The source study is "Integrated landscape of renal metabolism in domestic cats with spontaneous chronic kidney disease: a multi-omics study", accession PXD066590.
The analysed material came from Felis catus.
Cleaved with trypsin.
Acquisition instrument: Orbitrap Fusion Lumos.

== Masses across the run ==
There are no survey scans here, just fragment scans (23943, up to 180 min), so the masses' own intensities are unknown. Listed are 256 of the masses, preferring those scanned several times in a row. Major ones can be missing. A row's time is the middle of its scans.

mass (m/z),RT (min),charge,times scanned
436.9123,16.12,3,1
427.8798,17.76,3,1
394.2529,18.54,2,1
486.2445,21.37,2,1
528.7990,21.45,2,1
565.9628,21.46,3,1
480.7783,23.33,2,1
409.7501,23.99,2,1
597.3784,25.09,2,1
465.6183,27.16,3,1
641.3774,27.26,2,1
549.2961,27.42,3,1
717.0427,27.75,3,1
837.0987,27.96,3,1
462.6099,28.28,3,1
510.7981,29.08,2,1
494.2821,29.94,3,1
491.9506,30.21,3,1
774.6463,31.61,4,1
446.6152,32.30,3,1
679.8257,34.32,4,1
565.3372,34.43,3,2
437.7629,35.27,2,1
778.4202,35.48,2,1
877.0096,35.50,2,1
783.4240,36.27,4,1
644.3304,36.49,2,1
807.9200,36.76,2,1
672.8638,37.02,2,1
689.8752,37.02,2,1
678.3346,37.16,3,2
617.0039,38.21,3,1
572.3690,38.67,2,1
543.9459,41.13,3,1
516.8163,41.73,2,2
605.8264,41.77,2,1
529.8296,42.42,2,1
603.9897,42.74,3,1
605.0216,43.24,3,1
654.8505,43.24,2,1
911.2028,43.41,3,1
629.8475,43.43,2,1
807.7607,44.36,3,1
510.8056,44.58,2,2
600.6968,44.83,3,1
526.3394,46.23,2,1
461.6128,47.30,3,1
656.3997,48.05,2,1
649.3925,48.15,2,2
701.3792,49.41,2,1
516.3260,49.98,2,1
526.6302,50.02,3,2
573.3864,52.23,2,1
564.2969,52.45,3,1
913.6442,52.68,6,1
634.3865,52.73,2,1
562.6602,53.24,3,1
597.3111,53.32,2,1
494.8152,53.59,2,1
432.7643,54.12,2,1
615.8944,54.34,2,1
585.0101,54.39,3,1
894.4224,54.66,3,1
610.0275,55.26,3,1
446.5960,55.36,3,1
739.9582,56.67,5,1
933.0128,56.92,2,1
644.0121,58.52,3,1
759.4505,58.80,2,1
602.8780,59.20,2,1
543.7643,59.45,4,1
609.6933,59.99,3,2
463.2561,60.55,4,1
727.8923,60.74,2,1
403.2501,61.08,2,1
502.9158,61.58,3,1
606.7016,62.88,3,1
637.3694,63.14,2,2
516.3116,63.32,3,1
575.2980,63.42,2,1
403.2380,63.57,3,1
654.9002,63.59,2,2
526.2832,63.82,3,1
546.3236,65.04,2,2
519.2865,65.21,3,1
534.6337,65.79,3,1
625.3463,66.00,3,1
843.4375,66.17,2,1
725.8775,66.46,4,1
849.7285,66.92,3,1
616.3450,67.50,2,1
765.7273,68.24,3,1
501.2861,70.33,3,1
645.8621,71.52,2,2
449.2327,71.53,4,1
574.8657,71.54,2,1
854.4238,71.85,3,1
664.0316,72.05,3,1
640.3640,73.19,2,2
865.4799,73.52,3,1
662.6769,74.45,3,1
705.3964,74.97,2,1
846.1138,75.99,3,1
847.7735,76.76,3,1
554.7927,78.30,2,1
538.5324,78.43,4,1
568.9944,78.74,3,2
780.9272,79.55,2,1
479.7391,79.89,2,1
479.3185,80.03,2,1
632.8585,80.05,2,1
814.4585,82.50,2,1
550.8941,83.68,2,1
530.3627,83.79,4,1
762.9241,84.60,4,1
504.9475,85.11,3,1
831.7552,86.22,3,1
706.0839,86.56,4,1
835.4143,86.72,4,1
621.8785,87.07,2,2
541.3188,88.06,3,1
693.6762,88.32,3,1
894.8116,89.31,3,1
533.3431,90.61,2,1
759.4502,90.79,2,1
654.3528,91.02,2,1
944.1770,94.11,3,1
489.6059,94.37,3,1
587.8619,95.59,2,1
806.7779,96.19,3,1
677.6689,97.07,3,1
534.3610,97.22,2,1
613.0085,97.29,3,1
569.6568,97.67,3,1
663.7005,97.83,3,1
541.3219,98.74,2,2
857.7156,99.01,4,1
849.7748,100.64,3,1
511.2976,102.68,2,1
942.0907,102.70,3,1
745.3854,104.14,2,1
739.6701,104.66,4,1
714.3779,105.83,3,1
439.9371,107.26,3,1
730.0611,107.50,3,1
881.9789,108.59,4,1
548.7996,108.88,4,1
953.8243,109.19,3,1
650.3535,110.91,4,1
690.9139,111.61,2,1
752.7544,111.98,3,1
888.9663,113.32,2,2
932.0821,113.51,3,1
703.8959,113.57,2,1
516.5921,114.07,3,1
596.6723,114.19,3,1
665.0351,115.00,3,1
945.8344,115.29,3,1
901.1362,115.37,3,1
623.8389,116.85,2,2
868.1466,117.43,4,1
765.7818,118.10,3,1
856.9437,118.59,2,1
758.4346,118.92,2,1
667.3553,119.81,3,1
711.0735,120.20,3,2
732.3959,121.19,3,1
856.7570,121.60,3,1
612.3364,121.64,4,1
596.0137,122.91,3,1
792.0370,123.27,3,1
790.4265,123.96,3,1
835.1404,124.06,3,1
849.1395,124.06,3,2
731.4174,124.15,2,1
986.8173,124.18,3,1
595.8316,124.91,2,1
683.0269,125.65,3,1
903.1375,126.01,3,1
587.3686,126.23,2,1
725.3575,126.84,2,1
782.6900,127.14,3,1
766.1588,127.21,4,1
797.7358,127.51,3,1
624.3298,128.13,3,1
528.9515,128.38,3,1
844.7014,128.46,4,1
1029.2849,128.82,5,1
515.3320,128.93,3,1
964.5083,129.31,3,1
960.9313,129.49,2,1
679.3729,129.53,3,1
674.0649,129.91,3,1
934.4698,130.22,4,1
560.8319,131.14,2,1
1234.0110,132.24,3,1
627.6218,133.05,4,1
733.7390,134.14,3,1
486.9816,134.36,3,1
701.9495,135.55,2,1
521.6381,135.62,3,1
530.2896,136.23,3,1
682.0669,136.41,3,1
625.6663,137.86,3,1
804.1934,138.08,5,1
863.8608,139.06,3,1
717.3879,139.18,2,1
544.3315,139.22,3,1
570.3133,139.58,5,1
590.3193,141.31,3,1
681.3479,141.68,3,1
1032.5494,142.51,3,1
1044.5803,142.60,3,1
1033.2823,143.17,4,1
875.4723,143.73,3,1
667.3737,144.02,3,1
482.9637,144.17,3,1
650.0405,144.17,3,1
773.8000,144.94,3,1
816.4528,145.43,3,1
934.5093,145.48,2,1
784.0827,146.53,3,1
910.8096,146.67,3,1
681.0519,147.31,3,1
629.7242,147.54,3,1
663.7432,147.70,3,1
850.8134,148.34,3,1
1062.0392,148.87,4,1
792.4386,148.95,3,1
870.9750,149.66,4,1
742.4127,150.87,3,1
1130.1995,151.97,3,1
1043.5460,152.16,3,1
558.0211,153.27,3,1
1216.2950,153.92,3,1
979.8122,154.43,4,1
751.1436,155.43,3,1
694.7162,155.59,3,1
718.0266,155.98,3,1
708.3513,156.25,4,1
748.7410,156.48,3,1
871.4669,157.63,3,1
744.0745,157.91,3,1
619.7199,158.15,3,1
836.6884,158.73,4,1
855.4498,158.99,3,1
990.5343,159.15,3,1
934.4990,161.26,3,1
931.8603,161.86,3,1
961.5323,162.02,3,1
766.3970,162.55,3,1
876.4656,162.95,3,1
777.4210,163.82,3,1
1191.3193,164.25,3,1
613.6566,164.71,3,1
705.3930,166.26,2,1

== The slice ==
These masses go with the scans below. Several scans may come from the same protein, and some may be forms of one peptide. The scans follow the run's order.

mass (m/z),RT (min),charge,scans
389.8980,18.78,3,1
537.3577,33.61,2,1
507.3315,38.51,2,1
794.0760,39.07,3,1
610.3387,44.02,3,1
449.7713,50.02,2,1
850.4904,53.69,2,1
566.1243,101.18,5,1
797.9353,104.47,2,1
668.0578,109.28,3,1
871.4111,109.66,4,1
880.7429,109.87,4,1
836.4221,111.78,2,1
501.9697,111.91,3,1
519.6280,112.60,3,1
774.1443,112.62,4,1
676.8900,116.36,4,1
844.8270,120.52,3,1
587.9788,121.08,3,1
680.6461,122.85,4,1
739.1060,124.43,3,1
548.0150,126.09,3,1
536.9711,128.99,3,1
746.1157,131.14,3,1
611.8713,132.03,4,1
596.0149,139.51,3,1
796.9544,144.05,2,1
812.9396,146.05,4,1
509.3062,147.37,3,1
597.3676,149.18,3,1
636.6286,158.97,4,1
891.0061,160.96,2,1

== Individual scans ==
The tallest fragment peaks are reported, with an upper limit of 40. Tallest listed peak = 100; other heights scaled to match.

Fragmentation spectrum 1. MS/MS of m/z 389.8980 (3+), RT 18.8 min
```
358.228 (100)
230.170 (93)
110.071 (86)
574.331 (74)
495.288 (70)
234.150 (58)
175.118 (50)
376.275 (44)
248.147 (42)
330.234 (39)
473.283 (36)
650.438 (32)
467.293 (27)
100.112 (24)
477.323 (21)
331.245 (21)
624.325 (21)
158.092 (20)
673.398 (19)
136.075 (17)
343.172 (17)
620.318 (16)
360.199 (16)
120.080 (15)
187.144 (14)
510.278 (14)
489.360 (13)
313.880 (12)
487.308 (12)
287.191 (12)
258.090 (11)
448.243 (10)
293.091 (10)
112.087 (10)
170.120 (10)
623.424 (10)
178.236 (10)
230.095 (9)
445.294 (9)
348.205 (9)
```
Best hit: [TMT6plex]-GAHVTINAR, 0.95
Peak assignments:
110.071  imm. H
112.087  imm. R-17
158.092  y1-17
175.118  y1
230.170  cleaved tag
248.147  b3^2
287.191  b1
330.234  a2
343.172  y3-17
348.205  b5^2
358.228  b2
360.199  y3
467.293  a3
473.283  y4
495.288  b3
574.331  y5
673.398  y6

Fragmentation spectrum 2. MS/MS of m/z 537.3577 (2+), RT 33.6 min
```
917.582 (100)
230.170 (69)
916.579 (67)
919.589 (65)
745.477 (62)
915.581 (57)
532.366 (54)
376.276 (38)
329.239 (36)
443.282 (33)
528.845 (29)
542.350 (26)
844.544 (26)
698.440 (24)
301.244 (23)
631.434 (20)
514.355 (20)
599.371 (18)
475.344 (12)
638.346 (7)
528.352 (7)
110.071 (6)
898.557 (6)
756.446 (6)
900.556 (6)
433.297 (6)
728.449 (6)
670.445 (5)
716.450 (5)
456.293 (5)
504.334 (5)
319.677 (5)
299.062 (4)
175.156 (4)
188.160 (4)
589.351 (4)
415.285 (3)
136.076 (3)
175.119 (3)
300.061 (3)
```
Best hit: [TMT6plex]-VALGAGK[TMT6plex], 0.85
Peak assignments:
230.170  cleaved tag
301.244  a1
329.239  b1
376.276  y1
415.285  y2-18
433.297  y2
504.334  y3
528.352  parent-18^2
528.845  parent-17^2
670.445  a6
698.440  b6
728.449  y6-17
745.477  y6

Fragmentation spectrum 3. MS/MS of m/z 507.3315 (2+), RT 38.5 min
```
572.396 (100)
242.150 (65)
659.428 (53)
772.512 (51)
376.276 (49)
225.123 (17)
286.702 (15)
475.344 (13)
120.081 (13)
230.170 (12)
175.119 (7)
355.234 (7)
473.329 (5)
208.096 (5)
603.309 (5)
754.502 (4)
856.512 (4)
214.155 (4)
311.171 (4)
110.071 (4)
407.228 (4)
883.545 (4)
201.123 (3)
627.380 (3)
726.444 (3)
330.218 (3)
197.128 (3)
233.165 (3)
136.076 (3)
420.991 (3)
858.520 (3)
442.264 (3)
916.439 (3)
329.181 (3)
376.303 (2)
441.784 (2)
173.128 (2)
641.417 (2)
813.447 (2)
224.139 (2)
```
Best hit: LQLSPVK[TMT6plex], 0.99
Peak assignments:
173.128  int. LS-28
197.128  int. PV
201.123  int. LS
214.155  a2
224.139  b2-18
225.123  b2-17
230.170  cleaved tag
242.150  b2
311.171  int. QLS-18
329.181  int. QLS
330.218  y4^2
355.234  b3
376.276  y1
441.784  y6-18^2
442.264  b4
475.344  y2
572.396  y3
641.417  y4-18
659.428  y4
754.502  y5-18
772.512  y5
883.545  y6-17

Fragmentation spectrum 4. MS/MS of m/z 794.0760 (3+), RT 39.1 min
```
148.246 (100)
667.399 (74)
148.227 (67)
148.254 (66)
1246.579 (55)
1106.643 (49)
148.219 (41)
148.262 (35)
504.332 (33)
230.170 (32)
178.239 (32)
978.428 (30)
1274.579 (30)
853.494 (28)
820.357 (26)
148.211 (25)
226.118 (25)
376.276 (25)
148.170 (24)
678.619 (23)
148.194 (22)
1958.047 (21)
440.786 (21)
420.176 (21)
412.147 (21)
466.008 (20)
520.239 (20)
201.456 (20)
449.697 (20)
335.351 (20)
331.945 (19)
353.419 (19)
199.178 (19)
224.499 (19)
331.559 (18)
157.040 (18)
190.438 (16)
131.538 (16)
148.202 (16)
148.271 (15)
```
Best hit: ESGRFQDTGPQAPVGSVYQK[TMT6plex], 0.90
Peak assignments:
230.170  cleaved tag
376.276  y1
504.332  y2
667.399  y3
820.357  b7
853.494  y5
978.428  b9
1106.643  y8
1246.579  a12
1274.579  b12

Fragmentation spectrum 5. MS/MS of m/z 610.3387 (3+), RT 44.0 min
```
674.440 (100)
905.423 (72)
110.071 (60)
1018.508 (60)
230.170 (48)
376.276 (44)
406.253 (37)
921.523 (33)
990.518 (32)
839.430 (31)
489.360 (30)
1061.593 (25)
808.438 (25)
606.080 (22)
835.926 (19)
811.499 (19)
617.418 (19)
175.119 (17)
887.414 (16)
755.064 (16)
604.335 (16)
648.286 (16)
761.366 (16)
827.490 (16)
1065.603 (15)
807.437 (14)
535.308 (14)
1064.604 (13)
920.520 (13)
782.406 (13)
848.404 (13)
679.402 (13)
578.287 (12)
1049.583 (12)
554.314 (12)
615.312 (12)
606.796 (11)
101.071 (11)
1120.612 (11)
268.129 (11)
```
Best hit: [TMT6plex]-C[Carbamidomethyl]EELSGLHGQLK[TMT6plex], 0.99
Peak assignments:
101.071  imm. Q
110.071  imm. H
230.170  cleaved tag
376.276  y1
406.253  y5^2
489.360  y2
578.287  b8^2
604.335  parent-18^3
606.796  b9^2
617.418  y3
648.286  b3
674.440  y4
761.366  b4
811.499  y5
848.404  b5
887.414  b6-18
905.423  b6
990.518  a7
1018.508  b7

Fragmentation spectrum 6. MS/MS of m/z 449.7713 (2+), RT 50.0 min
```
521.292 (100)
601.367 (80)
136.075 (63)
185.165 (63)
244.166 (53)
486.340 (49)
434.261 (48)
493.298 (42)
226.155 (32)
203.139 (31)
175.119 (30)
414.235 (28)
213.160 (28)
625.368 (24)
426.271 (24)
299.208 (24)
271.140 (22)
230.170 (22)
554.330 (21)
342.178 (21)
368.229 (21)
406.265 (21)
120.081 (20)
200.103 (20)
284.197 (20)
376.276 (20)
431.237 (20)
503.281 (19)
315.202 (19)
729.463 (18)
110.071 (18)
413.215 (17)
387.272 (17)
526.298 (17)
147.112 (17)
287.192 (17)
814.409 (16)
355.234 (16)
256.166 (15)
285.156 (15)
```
Best hit: not identified

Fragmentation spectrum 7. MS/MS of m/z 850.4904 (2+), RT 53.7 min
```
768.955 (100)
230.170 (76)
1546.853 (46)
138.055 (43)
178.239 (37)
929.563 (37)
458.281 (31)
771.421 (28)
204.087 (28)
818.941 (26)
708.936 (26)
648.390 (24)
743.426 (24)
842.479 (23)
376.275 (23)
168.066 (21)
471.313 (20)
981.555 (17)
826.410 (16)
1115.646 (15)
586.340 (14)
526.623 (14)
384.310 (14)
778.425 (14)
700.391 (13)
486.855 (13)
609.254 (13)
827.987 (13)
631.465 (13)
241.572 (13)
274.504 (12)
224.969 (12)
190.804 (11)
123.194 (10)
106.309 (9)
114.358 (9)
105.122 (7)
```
Best hit: [TMT6plex]-LDQGGAPLAGTNK[TMT6plex], 0.99
Peak assignments:
230.170  cleaved tag
376.275  y1
458.281  b2
586.340  b3
648.390  y4
743.426  a6
771.421  b6
929.563  y7
981.555  b8

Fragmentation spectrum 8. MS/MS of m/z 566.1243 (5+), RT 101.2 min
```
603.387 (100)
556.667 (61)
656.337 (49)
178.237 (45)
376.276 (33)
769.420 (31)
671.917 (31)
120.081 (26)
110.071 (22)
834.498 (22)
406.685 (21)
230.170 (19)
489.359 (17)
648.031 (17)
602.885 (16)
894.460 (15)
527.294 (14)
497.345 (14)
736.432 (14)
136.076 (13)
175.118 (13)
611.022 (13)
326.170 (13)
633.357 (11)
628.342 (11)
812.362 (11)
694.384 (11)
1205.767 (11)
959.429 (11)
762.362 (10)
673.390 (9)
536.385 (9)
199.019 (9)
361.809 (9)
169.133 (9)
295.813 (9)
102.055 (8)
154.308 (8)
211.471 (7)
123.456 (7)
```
Best hit: RELQELVQYPVEHPDK[TMT6plex]FLK[TMT6plex], 0.99
Peak assignments:
102.055  imm. E
110.071  imm. H
120.081  imm. F
136.076  imm. Y
230.170  cleaved tag
326.170  int. PVE
376.276  y1
489.359  y2
497.345  y4^2
527.294  b4
556.667  y10^3
603.387  y6^2
611.022  y11^3
628.342  a5
656.337  b5
671.917  y7^2
736.432  y8^2
769.420  b6
834.498  y10^2
1205.767  y6

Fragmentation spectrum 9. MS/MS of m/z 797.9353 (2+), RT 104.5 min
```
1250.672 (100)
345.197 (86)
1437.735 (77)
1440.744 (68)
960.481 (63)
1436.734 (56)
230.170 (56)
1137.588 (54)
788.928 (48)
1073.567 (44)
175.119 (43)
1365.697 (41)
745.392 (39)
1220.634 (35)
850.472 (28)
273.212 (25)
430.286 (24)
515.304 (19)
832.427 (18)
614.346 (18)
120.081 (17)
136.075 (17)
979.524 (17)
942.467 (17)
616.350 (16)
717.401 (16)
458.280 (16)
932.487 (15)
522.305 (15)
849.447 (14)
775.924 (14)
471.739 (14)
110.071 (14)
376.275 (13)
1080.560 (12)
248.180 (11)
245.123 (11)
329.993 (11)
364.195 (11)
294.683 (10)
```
Best hit: [TMT6plex]-DLGTESQIFISR, 0.99
Peak assignments:
120.081  imm. F
175.119  y1
230.170  cleaved tag
245.123  y2-17
345.197  b1
430.286  a2
458.280  b2
515.304  b3
522.305  y4
616.350  b4
717.401  a5
745.392  b5
788.928  parent-18^2
832.427  b6
850.472  y7
932.487  a7
942.467  b7-18
960.481  b7
979.524  y8
1073.567  b8
1080.560  y9
1137.588  y10
1220.634  b9
1250.672  y11

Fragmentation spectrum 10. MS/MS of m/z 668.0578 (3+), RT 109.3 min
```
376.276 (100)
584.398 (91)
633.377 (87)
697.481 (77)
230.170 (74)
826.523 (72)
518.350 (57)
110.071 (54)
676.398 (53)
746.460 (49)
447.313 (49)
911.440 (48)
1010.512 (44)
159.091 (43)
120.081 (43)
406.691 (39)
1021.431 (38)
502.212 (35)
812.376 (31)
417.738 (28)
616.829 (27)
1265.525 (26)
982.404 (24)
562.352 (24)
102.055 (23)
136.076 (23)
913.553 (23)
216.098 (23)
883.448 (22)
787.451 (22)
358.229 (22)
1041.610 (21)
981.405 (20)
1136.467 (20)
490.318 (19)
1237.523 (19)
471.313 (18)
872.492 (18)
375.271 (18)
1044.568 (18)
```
Best hit: [TMT6plex]-QLLLESQSQLDAAK[TMT6plex], 0.99
Peak assignments:
102.055  imm. E
216.098  int. SQ
230.170  cleaved tag
358.229  b1
376.276  y1
447.313  y2
471.313  b2
518.350  y3
584.398  b3
633.377  y4
697.481  b4
746.460  y5
826.523  b5
913.553  b6
1041.610  b7

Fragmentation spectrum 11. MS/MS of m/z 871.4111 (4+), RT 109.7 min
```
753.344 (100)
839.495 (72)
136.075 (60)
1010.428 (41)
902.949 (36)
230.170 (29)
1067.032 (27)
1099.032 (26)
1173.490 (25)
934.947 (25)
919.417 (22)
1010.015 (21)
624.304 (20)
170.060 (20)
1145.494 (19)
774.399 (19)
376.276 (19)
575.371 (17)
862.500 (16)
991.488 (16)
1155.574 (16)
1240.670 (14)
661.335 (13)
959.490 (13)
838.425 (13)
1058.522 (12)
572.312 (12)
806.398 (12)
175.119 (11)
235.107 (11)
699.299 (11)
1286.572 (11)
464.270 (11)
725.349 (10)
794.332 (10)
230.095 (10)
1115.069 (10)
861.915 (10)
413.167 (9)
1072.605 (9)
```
Best hit: [TMT6plex]-AYC[Carbamidomethyl]EPC[Carbamidomethyl]YINTLEQC[Carbamidomethyl]SVC[Carbamidomethyl]SK[TMT6plex]PIM[Oxidation]ER, 0.90
Peak assignments:
136.075  imm. Y
175.119  y1
230.170  cleaved tag
464.270  b2
624.304  b3
661.335  y5
725.349  a4
753.344  b4
774.399  y11-64^2
806.398  y11^2
861.915  y12-17^2
902.949  y13-64^2
934.947  y13^2
959.490  y14-64^2
991.488  y14^2
1010.428  b6
1067.032  y16-64^2
1099.032  y16^2
1145.494  a7
1155.574  y17^2
1173.490  b7
1286.572  b8

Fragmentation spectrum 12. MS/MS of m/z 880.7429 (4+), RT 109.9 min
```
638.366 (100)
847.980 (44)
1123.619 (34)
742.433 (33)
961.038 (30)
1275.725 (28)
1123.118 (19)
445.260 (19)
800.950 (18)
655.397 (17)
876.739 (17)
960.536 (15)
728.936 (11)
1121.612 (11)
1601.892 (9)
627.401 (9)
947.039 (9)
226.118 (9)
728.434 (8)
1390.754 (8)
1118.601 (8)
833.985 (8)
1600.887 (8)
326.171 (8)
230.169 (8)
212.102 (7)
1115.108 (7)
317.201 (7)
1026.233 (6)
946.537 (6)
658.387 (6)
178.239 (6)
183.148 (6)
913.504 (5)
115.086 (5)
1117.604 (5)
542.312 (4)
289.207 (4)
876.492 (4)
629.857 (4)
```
Best hit: [TMT6plex]-SQPIPGPRPVGPAPNPQPIDPAGLEEFK[TMT6plex]R, 0.90
Peak assignments:
212.102  int. PN
226.118  int. QP
230.169  cleaved tag
289.207  a1
317.201  b1
326.171  int. PID
445.260  b2
542.312  b3
627.401  a4
629.857  y9-17^2
638.366  y9^2
655.397  b4
658.387  b11^2
742.433  b13^2
800.950  y12^2
847.980  b15^2
876.492  parent-17^4
876.739  parent-17^4 iso1
913.504  y14^2
960.536  b17^2
961.038  b17^2 iso1
1123.118  b20^2
1123.619  b20^2 iso1
1275.725  y9
1390.754  y10
1600.887  y12
1601.892  y12 iso1

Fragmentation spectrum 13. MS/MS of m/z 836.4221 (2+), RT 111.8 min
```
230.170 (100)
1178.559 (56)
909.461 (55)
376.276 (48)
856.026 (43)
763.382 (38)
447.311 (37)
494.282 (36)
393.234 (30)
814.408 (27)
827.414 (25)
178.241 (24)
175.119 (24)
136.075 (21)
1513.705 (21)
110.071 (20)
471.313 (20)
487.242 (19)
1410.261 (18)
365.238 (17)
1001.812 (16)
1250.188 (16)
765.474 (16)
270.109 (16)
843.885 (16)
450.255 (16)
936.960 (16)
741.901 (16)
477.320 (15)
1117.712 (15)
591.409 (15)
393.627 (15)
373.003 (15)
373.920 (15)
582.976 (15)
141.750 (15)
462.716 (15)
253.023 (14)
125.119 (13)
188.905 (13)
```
Best hit: [TMT6plex]-YTPGDVLQFSC[Carbamidomethyl]R, 0.90
Peak assignments:
136.075  imm. Y
175.119  y1
230.170  cleaved tag
270.109  int. PGD
365.238  a1
393.234  b1
494.282  b2
763.382  b5
827.414  parent-18^2
909.461  y7
1178.559  y10

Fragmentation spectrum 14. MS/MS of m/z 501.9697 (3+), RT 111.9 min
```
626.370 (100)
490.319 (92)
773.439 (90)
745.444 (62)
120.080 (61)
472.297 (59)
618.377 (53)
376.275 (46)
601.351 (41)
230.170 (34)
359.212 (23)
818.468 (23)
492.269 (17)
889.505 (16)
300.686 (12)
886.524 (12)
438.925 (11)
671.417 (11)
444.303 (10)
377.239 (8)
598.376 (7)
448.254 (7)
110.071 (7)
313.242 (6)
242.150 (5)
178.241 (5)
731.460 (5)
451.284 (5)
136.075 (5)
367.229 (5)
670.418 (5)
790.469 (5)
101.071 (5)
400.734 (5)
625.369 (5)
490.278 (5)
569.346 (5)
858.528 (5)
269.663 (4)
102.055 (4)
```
Best hit: [TMT6plex]-ELPGFLQNK[TMT6plex], 0.99
Peak assignments:
101.071  imm. Q
102.055  imm. E
120.080  imm. F
230.170  cleaved tag
242.150  int. LQ
359.212  b1
376.275  y1
444.303  a2
472.297  b2
490.319  y2
569.346  b3
598.376  a4
601.351  y3-17
618.377  y3
626.370  b4
731.460  y4
745.444  a5
773.439  b5
858.528  a6
886.524  b6

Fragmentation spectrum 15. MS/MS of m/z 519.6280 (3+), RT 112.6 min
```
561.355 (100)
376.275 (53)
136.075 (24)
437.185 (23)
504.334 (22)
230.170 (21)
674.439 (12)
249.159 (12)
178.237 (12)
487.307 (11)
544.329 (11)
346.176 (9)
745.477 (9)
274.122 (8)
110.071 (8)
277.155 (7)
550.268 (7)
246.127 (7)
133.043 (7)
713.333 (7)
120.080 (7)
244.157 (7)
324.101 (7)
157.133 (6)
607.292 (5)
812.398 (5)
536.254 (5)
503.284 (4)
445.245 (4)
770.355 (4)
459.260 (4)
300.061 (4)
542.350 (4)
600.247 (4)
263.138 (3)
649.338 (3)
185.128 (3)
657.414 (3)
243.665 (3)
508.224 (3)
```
Best hit: LYC[Carbamidomethyl]IYVAIGQK[TMT6plex], 0.99
Peak assignments:
133.043  imm. C(cam)
136.075  imm. Y
157.133  int. AI-28
185.128  int. AI
230.170  cleaved tag
244.157  y2-17^2
246.127  int. C[Carbamidomethyl]I-28
249.159  a2
263.138  int. YV
274.122  int. C[Carbamidomethyl]I
277.155  b2
324.101  int. YC[Carbamidomethyl]
376.275  y1
437.185  b3
487.307  y2-17
504.334  y2
536.254  int. C[Carbamidomethyl]IYV
544.329  y3-17
550.268  b4
561.355  y3
600.247  int. YC[Carbamidomethyl]IY
657.414  y4-17
674.439  y4
713.333  b5
745.477  y5
812.398  b6

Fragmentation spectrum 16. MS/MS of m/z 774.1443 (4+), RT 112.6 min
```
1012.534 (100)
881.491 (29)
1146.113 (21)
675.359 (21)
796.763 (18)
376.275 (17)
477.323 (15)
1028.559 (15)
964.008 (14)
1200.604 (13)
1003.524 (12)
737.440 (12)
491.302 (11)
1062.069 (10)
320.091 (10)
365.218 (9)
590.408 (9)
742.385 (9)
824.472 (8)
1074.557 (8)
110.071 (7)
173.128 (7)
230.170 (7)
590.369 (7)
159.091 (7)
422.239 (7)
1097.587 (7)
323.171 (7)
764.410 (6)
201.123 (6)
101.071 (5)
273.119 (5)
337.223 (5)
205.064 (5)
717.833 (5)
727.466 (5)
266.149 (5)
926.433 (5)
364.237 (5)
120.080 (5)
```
Best hit: SGQTGSMGPPAVPPSFRPEDELEHLTK[TMT6plex], 0.90
Peak assignments:
101.071  imm. Q
110.071  imm. H
120.080  imm. F
230.170  cleaved tag
266.149  int. PPA
273.119  b3
323.171  int. GPPA
364.237  y4^2
365.218  int. PPAV
376.275  y1
477.323  y2
590.408  y3
675.359  y15^3
727.466  y4
764.410  y18^3
796.763  y19^3
964.008  y14^2
1003.524  y15-18^2
1012.534  y15^2
1062.069  y16^2
1097.587  y17^2
1146.113  y18^2

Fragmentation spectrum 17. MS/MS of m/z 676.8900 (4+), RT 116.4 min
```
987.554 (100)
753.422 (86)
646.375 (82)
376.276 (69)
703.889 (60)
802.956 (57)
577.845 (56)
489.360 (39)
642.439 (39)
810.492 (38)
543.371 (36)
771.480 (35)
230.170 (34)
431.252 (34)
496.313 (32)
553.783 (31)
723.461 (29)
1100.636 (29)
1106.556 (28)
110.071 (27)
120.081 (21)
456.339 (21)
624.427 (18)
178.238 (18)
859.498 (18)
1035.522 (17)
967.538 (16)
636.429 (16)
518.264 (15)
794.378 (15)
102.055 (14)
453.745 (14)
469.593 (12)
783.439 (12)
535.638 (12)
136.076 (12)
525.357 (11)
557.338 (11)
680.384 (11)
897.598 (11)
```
Best hit: [TMT6plex]-LISVETDIVVDHYK[TMT6plex]EEK[TMT6plex], 0.99
Peak assignments:
102.055  imm. E
110.071  imm. H
136.076  imm. Y
230.170  cleaved tag
376.276  y1
431.252  y6^3
456.339  b2
469.593  y7^3
496.313  y4^2
525.357  b3-18
535.638  y9^3
543.371  b3
577.845  y5^2
624.427  b4-18
642.439  b4
646.375  y6^2
703.889  y7^2
753.422  y8^2
771.480  b5
802.956  y9^2
859.498  y10^2
967.538  y12^2
987.554  b7
1100.636  b8

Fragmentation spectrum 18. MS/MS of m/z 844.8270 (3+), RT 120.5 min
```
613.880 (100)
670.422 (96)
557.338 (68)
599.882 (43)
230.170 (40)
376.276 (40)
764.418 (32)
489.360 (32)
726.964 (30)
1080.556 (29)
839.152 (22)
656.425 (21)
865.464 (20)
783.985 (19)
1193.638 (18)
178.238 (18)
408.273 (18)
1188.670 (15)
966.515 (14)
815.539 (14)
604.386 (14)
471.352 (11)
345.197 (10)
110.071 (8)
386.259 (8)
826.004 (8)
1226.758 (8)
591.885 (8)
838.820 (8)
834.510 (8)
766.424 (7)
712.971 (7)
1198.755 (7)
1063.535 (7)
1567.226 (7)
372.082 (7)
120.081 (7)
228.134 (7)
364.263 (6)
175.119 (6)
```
Best hit: [TMT6plex]-DLK[TMT6plex]PSNLLINTTC[Carbamidomethyl]DLK[TMT6plex], 0.99
Peak assignments:
228.134  int. NL
230.170  cleaved tag
345.197  b1
376.276  y1
408.273  b3^2
471.352  y2-18
489.360  y2
557.338  b6^2
604.386  y3
613.880  b7^2
670.422  b8^2
726.964  b9^2
764.418  y4
783.985  b10^2
815.539  b3
834.510  b11^2
838.820  parent-18^3
839.152  parent-17^3
865.464  y5
966.515  y6
1063.535  y7-17
1080.556  y7
1193.638  y8
1198.755  a7
1226.758  b7

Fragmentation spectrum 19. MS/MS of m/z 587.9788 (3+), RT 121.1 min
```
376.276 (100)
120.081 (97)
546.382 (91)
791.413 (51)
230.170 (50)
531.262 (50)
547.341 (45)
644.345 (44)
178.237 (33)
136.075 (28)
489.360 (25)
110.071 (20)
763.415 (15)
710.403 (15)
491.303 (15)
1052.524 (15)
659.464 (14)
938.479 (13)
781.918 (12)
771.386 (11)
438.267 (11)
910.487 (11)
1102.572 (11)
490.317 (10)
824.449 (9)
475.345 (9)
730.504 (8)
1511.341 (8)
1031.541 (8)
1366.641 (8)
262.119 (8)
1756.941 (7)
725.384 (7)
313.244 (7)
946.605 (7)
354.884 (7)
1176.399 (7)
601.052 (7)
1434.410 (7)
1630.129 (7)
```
Best hit: [TMT6plex]-GEDLFFNYGNK[TMT6plex], 0.99
Peak assignments:
120.081  imm. F
136.075  imm. Y
230.170  cleaved tag
262.119  int. FN
376.276  y1
490.317  y2
531.262  b3
547.341  y3
644.345  b4
710.403  y4
763.415  a5
791.413  b5
824.449  y5
910.487  a6
938.479  b6
1052.524  b7

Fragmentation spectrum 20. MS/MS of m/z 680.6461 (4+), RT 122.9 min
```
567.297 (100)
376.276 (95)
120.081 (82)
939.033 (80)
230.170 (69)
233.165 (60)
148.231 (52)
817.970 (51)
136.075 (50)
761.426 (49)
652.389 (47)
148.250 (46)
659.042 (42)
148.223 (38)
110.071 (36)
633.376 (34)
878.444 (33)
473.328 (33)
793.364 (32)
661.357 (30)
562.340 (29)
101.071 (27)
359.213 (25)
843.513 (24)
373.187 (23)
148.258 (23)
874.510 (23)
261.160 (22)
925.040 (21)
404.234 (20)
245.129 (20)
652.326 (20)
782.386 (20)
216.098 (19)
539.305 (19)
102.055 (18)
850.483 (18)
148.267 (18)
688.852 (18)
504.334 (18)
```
Best hit: EPEK[TMT6plex]EIRPALELLEPIEQK[TMT6plex], 0.90
Peak assignments:
101.071  imm. Q
102.055  a1
230.170  cleaved tag
376.276  y1
504.334  y2
633.376  y3
761.426  b11^2
817.970  b12^2
843.513  y5
874.510  b13^2
939.033  b14^2

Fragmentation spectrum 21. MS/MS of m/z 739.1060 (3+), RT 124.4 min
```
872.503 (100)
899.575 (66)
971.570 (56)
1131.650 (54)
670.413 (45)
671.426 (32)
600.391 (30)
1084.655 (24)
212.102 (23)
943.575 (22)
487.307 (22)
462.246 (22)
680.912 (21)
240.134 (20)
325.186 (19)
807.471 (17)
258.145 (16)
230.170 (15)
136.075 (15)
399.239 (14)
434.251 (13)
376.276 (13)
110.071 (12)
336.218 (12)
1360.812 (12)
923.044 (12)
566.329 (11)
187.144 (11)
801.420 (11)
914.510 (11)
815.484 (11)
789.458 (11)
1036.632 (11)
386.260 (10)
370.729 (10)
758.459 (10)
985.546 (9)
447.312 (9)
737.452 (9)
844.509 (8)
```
Best hit: GVTIASGGVLPNIHPELLAK[TMT6plex], 0.90
Peak assignments:
110.071  imm. H
230.170  cleaved tag
240.134  b3-18
258.145  b3
325.186  int. LPN
376.276  y1
447.312  y2
462.246  int. PNIH
680.912  y10^2
737.452  y11^2
899.575  y6
923.044  y16^2
1036.632  y7
1360.812  y10

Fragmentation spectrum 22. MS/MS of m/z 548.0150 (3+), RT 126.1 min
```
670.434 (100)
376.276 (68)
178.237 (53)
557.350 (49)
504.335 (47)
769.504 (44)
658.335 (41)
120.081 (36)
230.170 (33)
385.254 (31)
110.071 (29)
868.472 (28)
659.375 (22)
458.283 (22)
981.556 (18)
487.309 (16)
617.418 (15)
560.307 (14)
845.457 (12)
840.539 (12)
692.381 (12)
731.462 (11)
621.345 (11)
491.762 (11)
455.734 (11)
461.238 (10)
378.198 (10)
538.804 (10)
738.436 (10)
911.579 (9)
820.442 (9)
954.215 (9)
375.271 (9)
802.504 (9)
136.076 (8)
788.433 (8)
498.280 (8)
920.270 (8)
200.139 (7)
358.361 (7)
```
Best hit: [TMT6plex]-DLVIVAANLQK[TMT6plex], 0.99
Peak assignments:
230.170  cleaved tag
376.276  y1
458.283  b2
487.309  y2-17
504.335  y2
557.350  b3
617.418  y3
670.434  b4
731.462  y4
769.504  b5
802.504  y5
840.539  b6
911.579  b7

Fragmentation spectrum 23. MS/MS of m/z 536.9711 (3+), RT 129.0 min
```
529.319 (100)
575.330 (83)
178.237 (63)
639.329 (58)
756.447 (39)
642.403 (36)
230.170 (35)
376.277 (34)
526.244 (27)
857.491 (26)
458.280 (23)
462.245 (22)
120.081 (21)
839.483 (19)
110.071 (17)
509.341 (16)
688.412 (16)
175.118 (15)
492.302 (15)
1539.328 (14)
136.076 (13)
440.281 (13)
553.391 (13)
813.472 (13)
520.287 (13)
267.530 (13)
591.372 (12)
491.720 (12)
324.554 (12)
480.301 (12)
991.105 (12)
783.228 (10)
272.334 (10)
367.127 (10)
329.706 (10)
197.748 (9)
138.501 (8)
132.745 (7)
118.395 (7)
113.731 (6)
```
Best hit: [TMT6plex]-EVALNTIIFM[Oxidation]GR, 0.99
Peak assignments:
120.081  imm. F
175.118  y1
230.170  cleaved tag
458.280  b2
462.245  y4-64
526.244  y4
529.319  b3
575.330  y5-64
639.329  y5
642.403  b4
688.412  y6-64
756.447  b5
839.483  b6-18
857.491  b6

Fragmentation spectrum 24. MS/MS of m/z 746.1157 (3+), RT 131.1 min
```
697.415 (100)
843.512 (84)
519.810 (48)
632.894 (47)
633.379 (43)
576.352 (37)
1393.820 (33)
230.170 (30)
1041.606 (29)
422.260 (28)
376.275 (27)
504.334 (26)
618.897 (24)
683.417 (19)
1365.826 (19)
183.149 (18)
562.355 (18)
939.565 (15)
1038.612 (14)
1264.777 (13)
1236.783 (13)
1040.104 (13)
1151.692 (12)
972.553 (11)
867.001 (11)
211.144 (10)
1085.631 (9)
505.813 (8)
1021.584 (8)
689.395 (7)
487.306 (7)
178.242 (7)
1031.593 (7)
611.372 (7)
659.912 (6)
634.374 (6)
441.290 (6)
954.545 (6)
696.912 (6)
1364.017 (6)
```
Compared with scan 20, this peptide measures about 483.23 Da lighter. Shared peaks include that scan's y1, y2, y3 and y5. Shifted by that mass, divided by the ion's charge: scan 20's b11^2 to 519.810 (b7^2 here), b12^2 to 576.352 (b8^2 here), b13^2 to 632.894 (b9^2 here), b14^2 to 697.415 (b10^2 here).
Best hit: [TMT6plex]-EIRPALELLEPIEQK[TMT6plex], 0.99
Peak assignments:
183.149  int. PI-28
211.144  int. PI
230.170  cleaved tag
376.275  y1
422.260  y5^2
487.306  y2-17
504.334  y2
519.810  b7^2
576.352  b8^2
611.372  b3-17
632.894  b9^2
633.379  y3
697.415  b10^2
843.512  y5
867.001  b13^2
939.565  y14^2
954.545  y6-18
972.553  y6
1021.584  b7-17
1038.612  b7
1085.631  y7
1151.692  b8
1236.783  a9
1264.777  b9
1365.826  a10
1393.820  b10

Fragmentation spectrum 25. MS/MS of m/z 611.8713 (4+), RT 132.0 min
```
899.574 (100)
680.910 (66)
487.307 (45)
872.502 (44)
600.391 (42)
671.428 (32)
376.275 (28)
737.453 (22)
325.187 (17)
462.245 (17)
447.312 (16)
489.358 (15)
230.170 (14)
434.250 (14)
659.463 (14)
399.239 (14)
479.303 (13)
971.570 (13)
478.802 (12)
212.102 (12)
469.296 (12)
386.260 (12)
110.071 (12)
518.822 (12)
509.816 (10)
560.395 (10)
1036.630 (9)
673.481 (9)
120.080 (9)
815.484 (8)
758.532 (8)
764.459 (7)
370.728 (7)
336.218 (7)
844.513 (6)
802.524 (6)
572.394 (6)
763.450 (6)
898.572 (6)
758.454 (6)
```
Compared with scan 21, the neutral mass is about 229.16 Da heavier. Shared peaks include scan 21's y1, y2, y6, y7, y10^2 and y11^2. Shifted by that mass: that scan's b3 to 487.307.
Best hit: [TMT6plex]-GVTIASGGVLPNIHPELLAK[TMT6plex], 0.99
Peak assignments:
110.071  imm. H
212.102  int. PN
230.170  cleaved tag
325.187  int. LPN
376.275  y1
386.260  b2
447.312  y2
462.245  int. PNIH
469.296  b3-18
487.307  b3
509.816  y7-18^2
518.822  y7^2
560.395  y3
572.394  a4
600.391  b4
671.428  b5
673.481  y4
680.910  y10^2
737.453  y11^2
758.454  b6
802.524  y5
815.484  b7
844.513  a8
872.502  b8
899.574  y6
971.570  b9
1036.630  y7

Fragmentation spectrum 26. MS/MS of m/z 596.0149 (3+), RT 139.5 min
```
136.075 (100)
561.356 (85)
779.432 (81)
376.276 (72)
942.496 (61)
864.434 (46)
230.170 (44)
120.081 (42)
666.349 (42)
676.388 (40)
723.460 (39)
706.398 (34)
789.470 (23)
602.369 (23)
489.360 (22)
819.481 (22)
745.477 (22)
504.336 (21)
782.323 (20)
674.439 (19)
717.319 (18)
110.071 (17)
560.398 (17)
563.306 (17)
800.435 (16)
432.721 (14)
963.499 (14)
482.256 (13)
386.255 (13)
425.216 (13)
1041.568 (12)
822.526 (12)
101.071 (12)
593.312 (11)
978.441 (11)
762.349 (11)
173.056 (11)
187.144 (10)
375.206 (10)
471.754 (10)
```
Compared with scan 15, this peptide measures about 229.16 Da heavier. The peaks in common include that scan's y1, y2, y3, y4 and y5. Moved by the same mass: scan 15's b3 to 666.349, b4 to 779.432, b5 to 942.496, b6 to 1041.568.
Best hit: [TMT6plex]-LYC[Carbamidomethyl]IYVAIGQK[TMT6plex], 0.99
Peak assignments:
101.071  imm. Q
136.075  imm. Y
230.170  cleaved tag
376.276  y1
504.336  y2
561.356  y3
666.349  b3
674.439  y4
745.477  y5
779.432  b4
942.496  b5
1041.568  b6

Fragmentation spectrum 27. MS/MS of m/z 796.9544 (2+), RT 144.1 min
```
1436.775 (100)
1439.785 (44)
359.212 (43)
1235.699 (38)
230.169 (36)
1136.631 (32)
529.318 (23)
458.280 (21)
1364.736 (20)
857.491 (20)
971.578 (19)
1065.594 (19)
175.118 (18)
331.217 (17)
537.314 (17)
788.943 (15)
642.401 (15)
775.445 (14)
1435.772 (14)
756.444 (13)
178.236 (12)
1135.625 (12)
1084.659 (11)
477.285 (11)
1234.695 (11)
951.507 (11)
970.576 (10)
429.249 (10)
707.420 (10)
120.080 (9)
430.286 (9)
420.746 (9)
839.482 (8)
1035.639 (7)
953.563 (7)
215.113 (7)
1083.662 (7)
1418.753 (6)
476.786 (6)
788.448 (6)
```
Against scan 23, the neutral mass is about 16.00 Da lighter. Recurring here: that scan's b2, b3, b4, b5, b6 and y1.
Best hit: [TMT6plex]-EVALNTIIFMGR, 0.99
Peak assignments:
120.080  imm. F
175.118  y1
215.113  y2-17
230.169  cleaved tag
331.217  a1
359.212  b1
430.286  a2
458.280  b2
529.318  b3
642.401  b4
756.444  b5
788.448  parent-17^2
839.482  b6-18
857.491  b6
951.507  y8
970.576  b7
1083.662  b8
1135.625  y10
1234.695  y11

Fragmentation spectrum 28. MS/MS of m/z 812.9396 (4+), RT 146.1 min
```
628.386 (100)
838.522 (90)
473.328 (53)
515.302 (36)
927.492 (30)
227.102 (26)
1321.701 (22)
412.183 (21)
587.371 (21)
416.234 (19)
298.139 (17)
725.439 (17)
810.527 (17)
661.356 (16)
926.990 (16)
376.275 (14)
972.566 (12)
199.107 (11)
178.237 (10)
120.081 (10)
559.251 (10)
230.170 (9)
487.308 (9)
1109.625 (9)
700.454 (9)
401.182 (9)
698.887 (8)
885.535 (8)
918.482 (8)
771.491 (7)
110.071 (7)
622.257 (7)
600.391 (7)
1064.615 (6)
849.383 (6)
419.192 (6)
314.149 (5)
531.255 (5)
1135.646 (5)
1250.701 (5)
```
Best hit: [TMT6plex]-GEVLPLPEANFPSFSLPDHSNALNPK[TMT6plex], 0.99
Peak assignments:
110.071  imm. H
120.081  imm. F
199.107  int. PE-28
227.102  int. PE
230.170  cleaved tag
298.139  int. PEA
376.275  y1
412.183  int. PEAN
416.234  b2
419.192  int. PSFS
473.328  y2
487.308  a3
515.302  b3
559.251  int. PEANF
587.371  y3
600.391  a4
622.257  int. PDHSNA
628.386  b4
661.356  y10^2
700.454  y4
725.439  b5
771.491  y5
810.527  a6
838.522  b6
885.535  y6
918.482  y15-17^2
926.990  y15^2
927.492  y15^2 iso1
972.566  y7
1064.615  b8
1109.625  y8
1135.646  b9
1321.701  y10

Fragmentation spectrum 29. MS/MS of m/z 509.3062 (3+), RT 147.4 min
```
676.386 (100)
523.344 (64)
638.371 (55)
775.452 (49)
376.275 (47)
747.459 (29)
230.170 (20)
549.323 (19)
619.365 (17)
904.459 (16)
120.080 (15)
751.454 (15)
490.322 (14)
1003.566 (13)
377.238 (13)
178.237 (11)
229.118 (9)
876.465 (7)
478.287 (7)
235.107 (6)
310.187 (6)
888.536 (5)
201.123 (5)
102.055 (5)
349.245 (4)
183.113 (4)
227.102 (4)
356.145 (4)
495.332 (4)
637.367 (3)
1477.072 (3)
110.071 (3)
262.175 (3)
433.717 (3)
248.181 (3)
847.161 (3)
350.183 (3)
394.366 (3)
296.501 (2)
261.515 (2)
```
Best hit: [TMT6plex]-FIEGVLDFK[TMT6plex], 0.99
Peak assignments:
102.055  imm. E
120.080  imm. F
201.123  int. LD-28
229.118  int. LD
230.170  cleaved tag
262.175  y2^2
349.245  a1
376.275  y1
377.238  b1
490.322  b2
523.344  y2
619.365  b3
638.371  y3
676.386  b4
747.459  a5
751.454  y4
775.452  b5
888.536  b6
1003.566  b7

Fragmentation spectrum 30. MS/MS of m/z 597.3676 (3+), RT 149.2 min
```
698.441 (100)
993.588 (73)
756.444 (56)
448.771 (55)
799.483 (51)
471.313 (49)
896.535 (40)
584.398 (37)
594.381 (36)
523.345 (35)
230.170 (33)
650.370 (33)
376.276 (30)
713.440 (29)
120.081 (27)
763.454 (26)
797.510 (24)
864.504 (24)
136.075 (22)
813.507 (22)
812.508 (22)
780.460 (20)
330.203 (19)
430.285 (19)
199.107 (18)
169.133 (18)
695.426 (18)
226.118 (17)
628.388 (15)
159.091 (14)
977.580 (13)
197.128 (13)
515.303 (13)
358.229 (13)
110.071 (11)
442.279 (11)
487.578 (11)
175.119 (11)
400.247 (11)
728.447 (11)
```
Best hit: [TMT6plex]-GALINVPPPFLGLPR, 0.99
Peak assignments:
120.081  imm. F
169.133  int. VP-28
175.119  y1
197.128  int. VP
230.170  cleaved tag
358.229  b2
400.247  y7^2
442.279  y4
448.771  y8^2
471.313  b3
584.398  b4
698.441  b5
797.510  b6
799.483  y7
896.535  y8
993.588  y9

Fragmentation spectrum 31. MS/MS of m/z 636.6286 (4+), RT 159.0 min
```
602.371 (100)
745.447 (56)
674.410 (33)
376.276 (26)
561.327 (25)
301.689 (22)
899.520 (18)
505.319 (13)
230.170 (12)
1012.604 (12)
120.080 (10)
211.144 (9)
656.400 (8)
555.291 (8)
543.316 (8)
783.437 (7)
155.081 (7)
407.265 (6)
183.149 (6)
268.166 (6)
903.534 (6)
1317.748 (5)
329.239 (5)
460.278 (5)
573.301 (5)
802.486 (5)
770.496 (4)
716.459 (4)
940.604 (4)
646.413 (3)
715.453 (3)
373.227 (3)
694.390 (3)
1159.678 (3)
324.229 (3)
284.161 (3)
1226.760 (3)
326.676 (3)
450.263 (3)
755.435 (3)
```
Best hit: [TMT6plex]-VMTIAPGLFGTPLLTSLPEK[TMT6plex], 0.99
Peak assignments:
120.080  imm. F
155.081  int. PG
183.149  int. PL-28
211.144  int. PL
230.170  cleaved tag
268.166  int. PGL
301.689  y3^2
324.229  int. PLL
329.239  b1
376.276  y1
460.278  b2
505.319  y2
543.316  b3-18
561.327  b3
573.301  int. PGLFGT
602.371  y3
646.413  a4
656.400  b4-18
674.410  b4
715.453  y4
745.447  b5
802.486  y5
899.520  b7
903.534  y6
1012.604  b8
1159.678  b9
1226.760  y9
1317.748  b11

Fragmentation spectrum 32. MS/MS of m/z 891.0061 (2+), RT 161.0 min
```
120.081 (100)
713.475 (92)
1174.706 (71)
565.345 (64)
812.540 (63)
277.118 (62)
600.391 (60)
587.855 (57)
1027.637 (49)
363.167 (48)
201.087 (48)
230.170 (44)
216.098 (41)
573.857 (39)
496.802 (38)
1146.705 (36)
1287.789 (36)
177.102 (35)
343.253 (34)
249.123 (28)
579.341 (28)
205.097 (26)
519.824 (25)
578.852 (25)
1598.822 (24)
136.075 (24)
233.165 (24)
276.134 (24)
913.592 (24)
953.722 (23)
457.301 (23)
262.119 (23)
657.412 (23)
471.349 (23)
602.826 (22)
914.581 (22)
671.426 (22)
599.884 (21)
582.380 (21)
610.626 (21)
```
Best hit: LK[TMT6plex]EIVTNFLAGFEA, 0.99
Peak assignments:
120.081  imm. F
177.102  int. GF-28
201.087  y2-18
205.097  int. GF
216.098  int. TN
230.170  cleaved tag
249.123  int. FE-28
262.119  int. NF
276.134  int. AGF
277.118  int. FE
363.167  int. TNF
471.349  b2
578.852  b8-18^2
579.341  b8-17^2
582.380  b3-18
587.855  b8^2
600.391  b3
713.475  b4
812.540  b5
913.592  b6
1027.637  b7
1146.705  a8
1174.706  b8
1287.789  b9

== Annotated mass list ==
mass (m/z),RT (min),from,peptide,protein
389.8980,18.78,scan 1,[TMT6plex]-GAHVTINAR,Drebrin like (A0ABI7X5Z9)
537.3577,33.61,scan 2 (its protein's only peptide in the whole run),[TMT6plex]-VALGAGK[TMT6plex],Junctional sarcoplasmic reticulum protein 1 (A0ABI8AS61) (rests on one peptide)
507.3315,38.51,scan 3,LQLSPVK[TMT6plex],LRPAP1
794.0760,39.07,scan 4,ESGRFQDTGPQAPVGSVYQK[TMT6plex],Drebrin like (A0ABI7X5Z9)
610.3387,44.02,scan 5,[TMT6plex]-C[Carbamidomethyl]EELSGLHGQLK[TMT6plex],RRBP1
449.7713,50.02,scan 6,unassigned,-
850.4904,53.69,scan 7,[TMT6plex]-LDQGGAPLAGTNK[TMT6plex],ALDOB
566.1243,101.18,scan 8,RELQELVQYPVEHPDK[TMT6plex]FLK[TMT6plex],VCP
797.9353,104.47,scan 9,[TMT6plex]-DLGTESQIFISR,GDI2
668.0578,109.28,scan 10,[TMT6plex]-QLLLESQSQLDAAK[TMT6plex],RRBP1
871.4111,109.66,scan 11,[TMT6plex]-AYC[Carbamidomethyl]EPC[Carbamidomethyl]YINTLEQC[Carbamidomethyl]SVC[Carbamidomethyl]SK[TMT6plex]PIM[Oxidation]ER,LPP
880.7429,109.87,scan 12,[TMT6plex]-SQPIPGPRPVGPAPNPQPIDPAGLEEFK[TMT6plex]R,PLVAP
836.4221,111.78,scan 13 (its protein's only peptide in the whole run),[TMT6plex]-YTPGDVLQFSC[Carbamidomethyl]R,CFHR5 (rests on one peptide)
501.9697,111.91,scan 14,[TMT6plex]-ELPGFLQNK[TMT6plex],S100P
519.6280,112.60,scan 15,LYC[Carbamidomethyl]IYVAIGQK[TMT6plex],ATP5F1A
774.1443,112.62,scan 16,SGQTGSMGPPAVPPSFRPEDELEHLTK[TMT6plex],LPP
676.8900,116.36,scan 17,[TMT6plex]-LISVETDIVVDHYK[TMT6plex]EEK[TMT6plex],TRAP1
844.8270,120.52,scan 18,[TMT6plex]-DLK[TMT6plex]PSNLLINTTC[Carbamidomethyl]DLK[TMT6plex],MAPK3
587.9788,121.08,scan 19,[TMT6plex]-GEDLFFNYGNK[TMT6plex],MRC1
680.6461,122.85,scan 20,EPEK[TMT6plex]EIRPALELLEPIEQK[TMT6plex],GDI2
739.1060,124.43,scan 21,GVTIASGGVLPNIHPELLAK[TMT6plex],MACROH2A1
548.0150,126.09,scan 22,[TMT6plex]-DLVIVAANLQK[TMT6plex],OXSR1
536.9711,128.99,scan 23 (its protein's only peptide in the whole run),[TMT6plex]-EVALNTIIFM[Oxidation]GR,"SERPINC1 of Bos taurus, a contaminant (rests on one peptide)"
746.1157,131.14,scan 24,[TMT6plex]-EIRPALELLEPIEQK[TMT6plex],GDI2
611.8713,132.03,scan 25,[TMT6plex]-GVTIASGGVLPNIHPELLAK[TMT6plex],MACROH2A1
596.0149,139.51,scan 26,[TMT6plex]-LYC[Carbamidomethyl]IYVAIGQK[TMT6plex],ATP5F1A
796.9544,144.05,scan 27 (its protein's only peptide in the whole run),[TMT6plex]-EVALNTIIFMGR,"SERPINC1 of Bos taurus, a contaminant (rests on one peptide)"
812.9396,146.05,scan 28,[TMT6plex]-GEVLPLPEANFPSFSLPDHSNALNPK[TMT6plex],HRG
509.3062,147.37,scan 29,[TMT6plex]-FIEGVLDFK[TMT6plex],CRAT
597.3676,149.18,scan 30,[TMT6plex]-GALINVPPPFLGLPR,VARS1
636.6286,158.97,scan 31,[TMT6plex]-VMTIAPGLFGTPLLTSLPEK[TMT6plex],HSD17B10
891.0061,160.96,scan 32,LK[TMT6plex]EIVTNFLAGFEA,ATP5F1A

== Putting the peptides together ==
- Scans 1 and 4: 2 peptides of Drebrin like (A0ABI7X5Z9). These scans cover residues 215-223 and 250-269 of its 536 residues.
- Scans 5 and 10: 2 peptides of Ribosome receptor lysine/proline rich domain-containing protein (RRBP1, A0ABI7VW53). These scans cover residues 1010-1021 and 1320-1333 of its 1502 residues.
- Scans 9, 20 and 24: 3 peptides of Rab GDP dissociation inhibitor (GDI2, A0ABI7Y7N5). These scans cover residues 361-379 and 391-402 of its 445 residues.
- Scans 11 and 16: 2 peptides of LIM zinc-binding domain-containing protein (LPP, A0ABI8AAJ6). These scans cover residues 397-423 and 488-511 of its 637 residues.
- Scans 15, 26 and 32: 2 peptides of ATP synthase subunit alpha (ATP5F1A, A0ABI7YD11). These scans cover residues 242-252 and 540-553 of its 553 residues.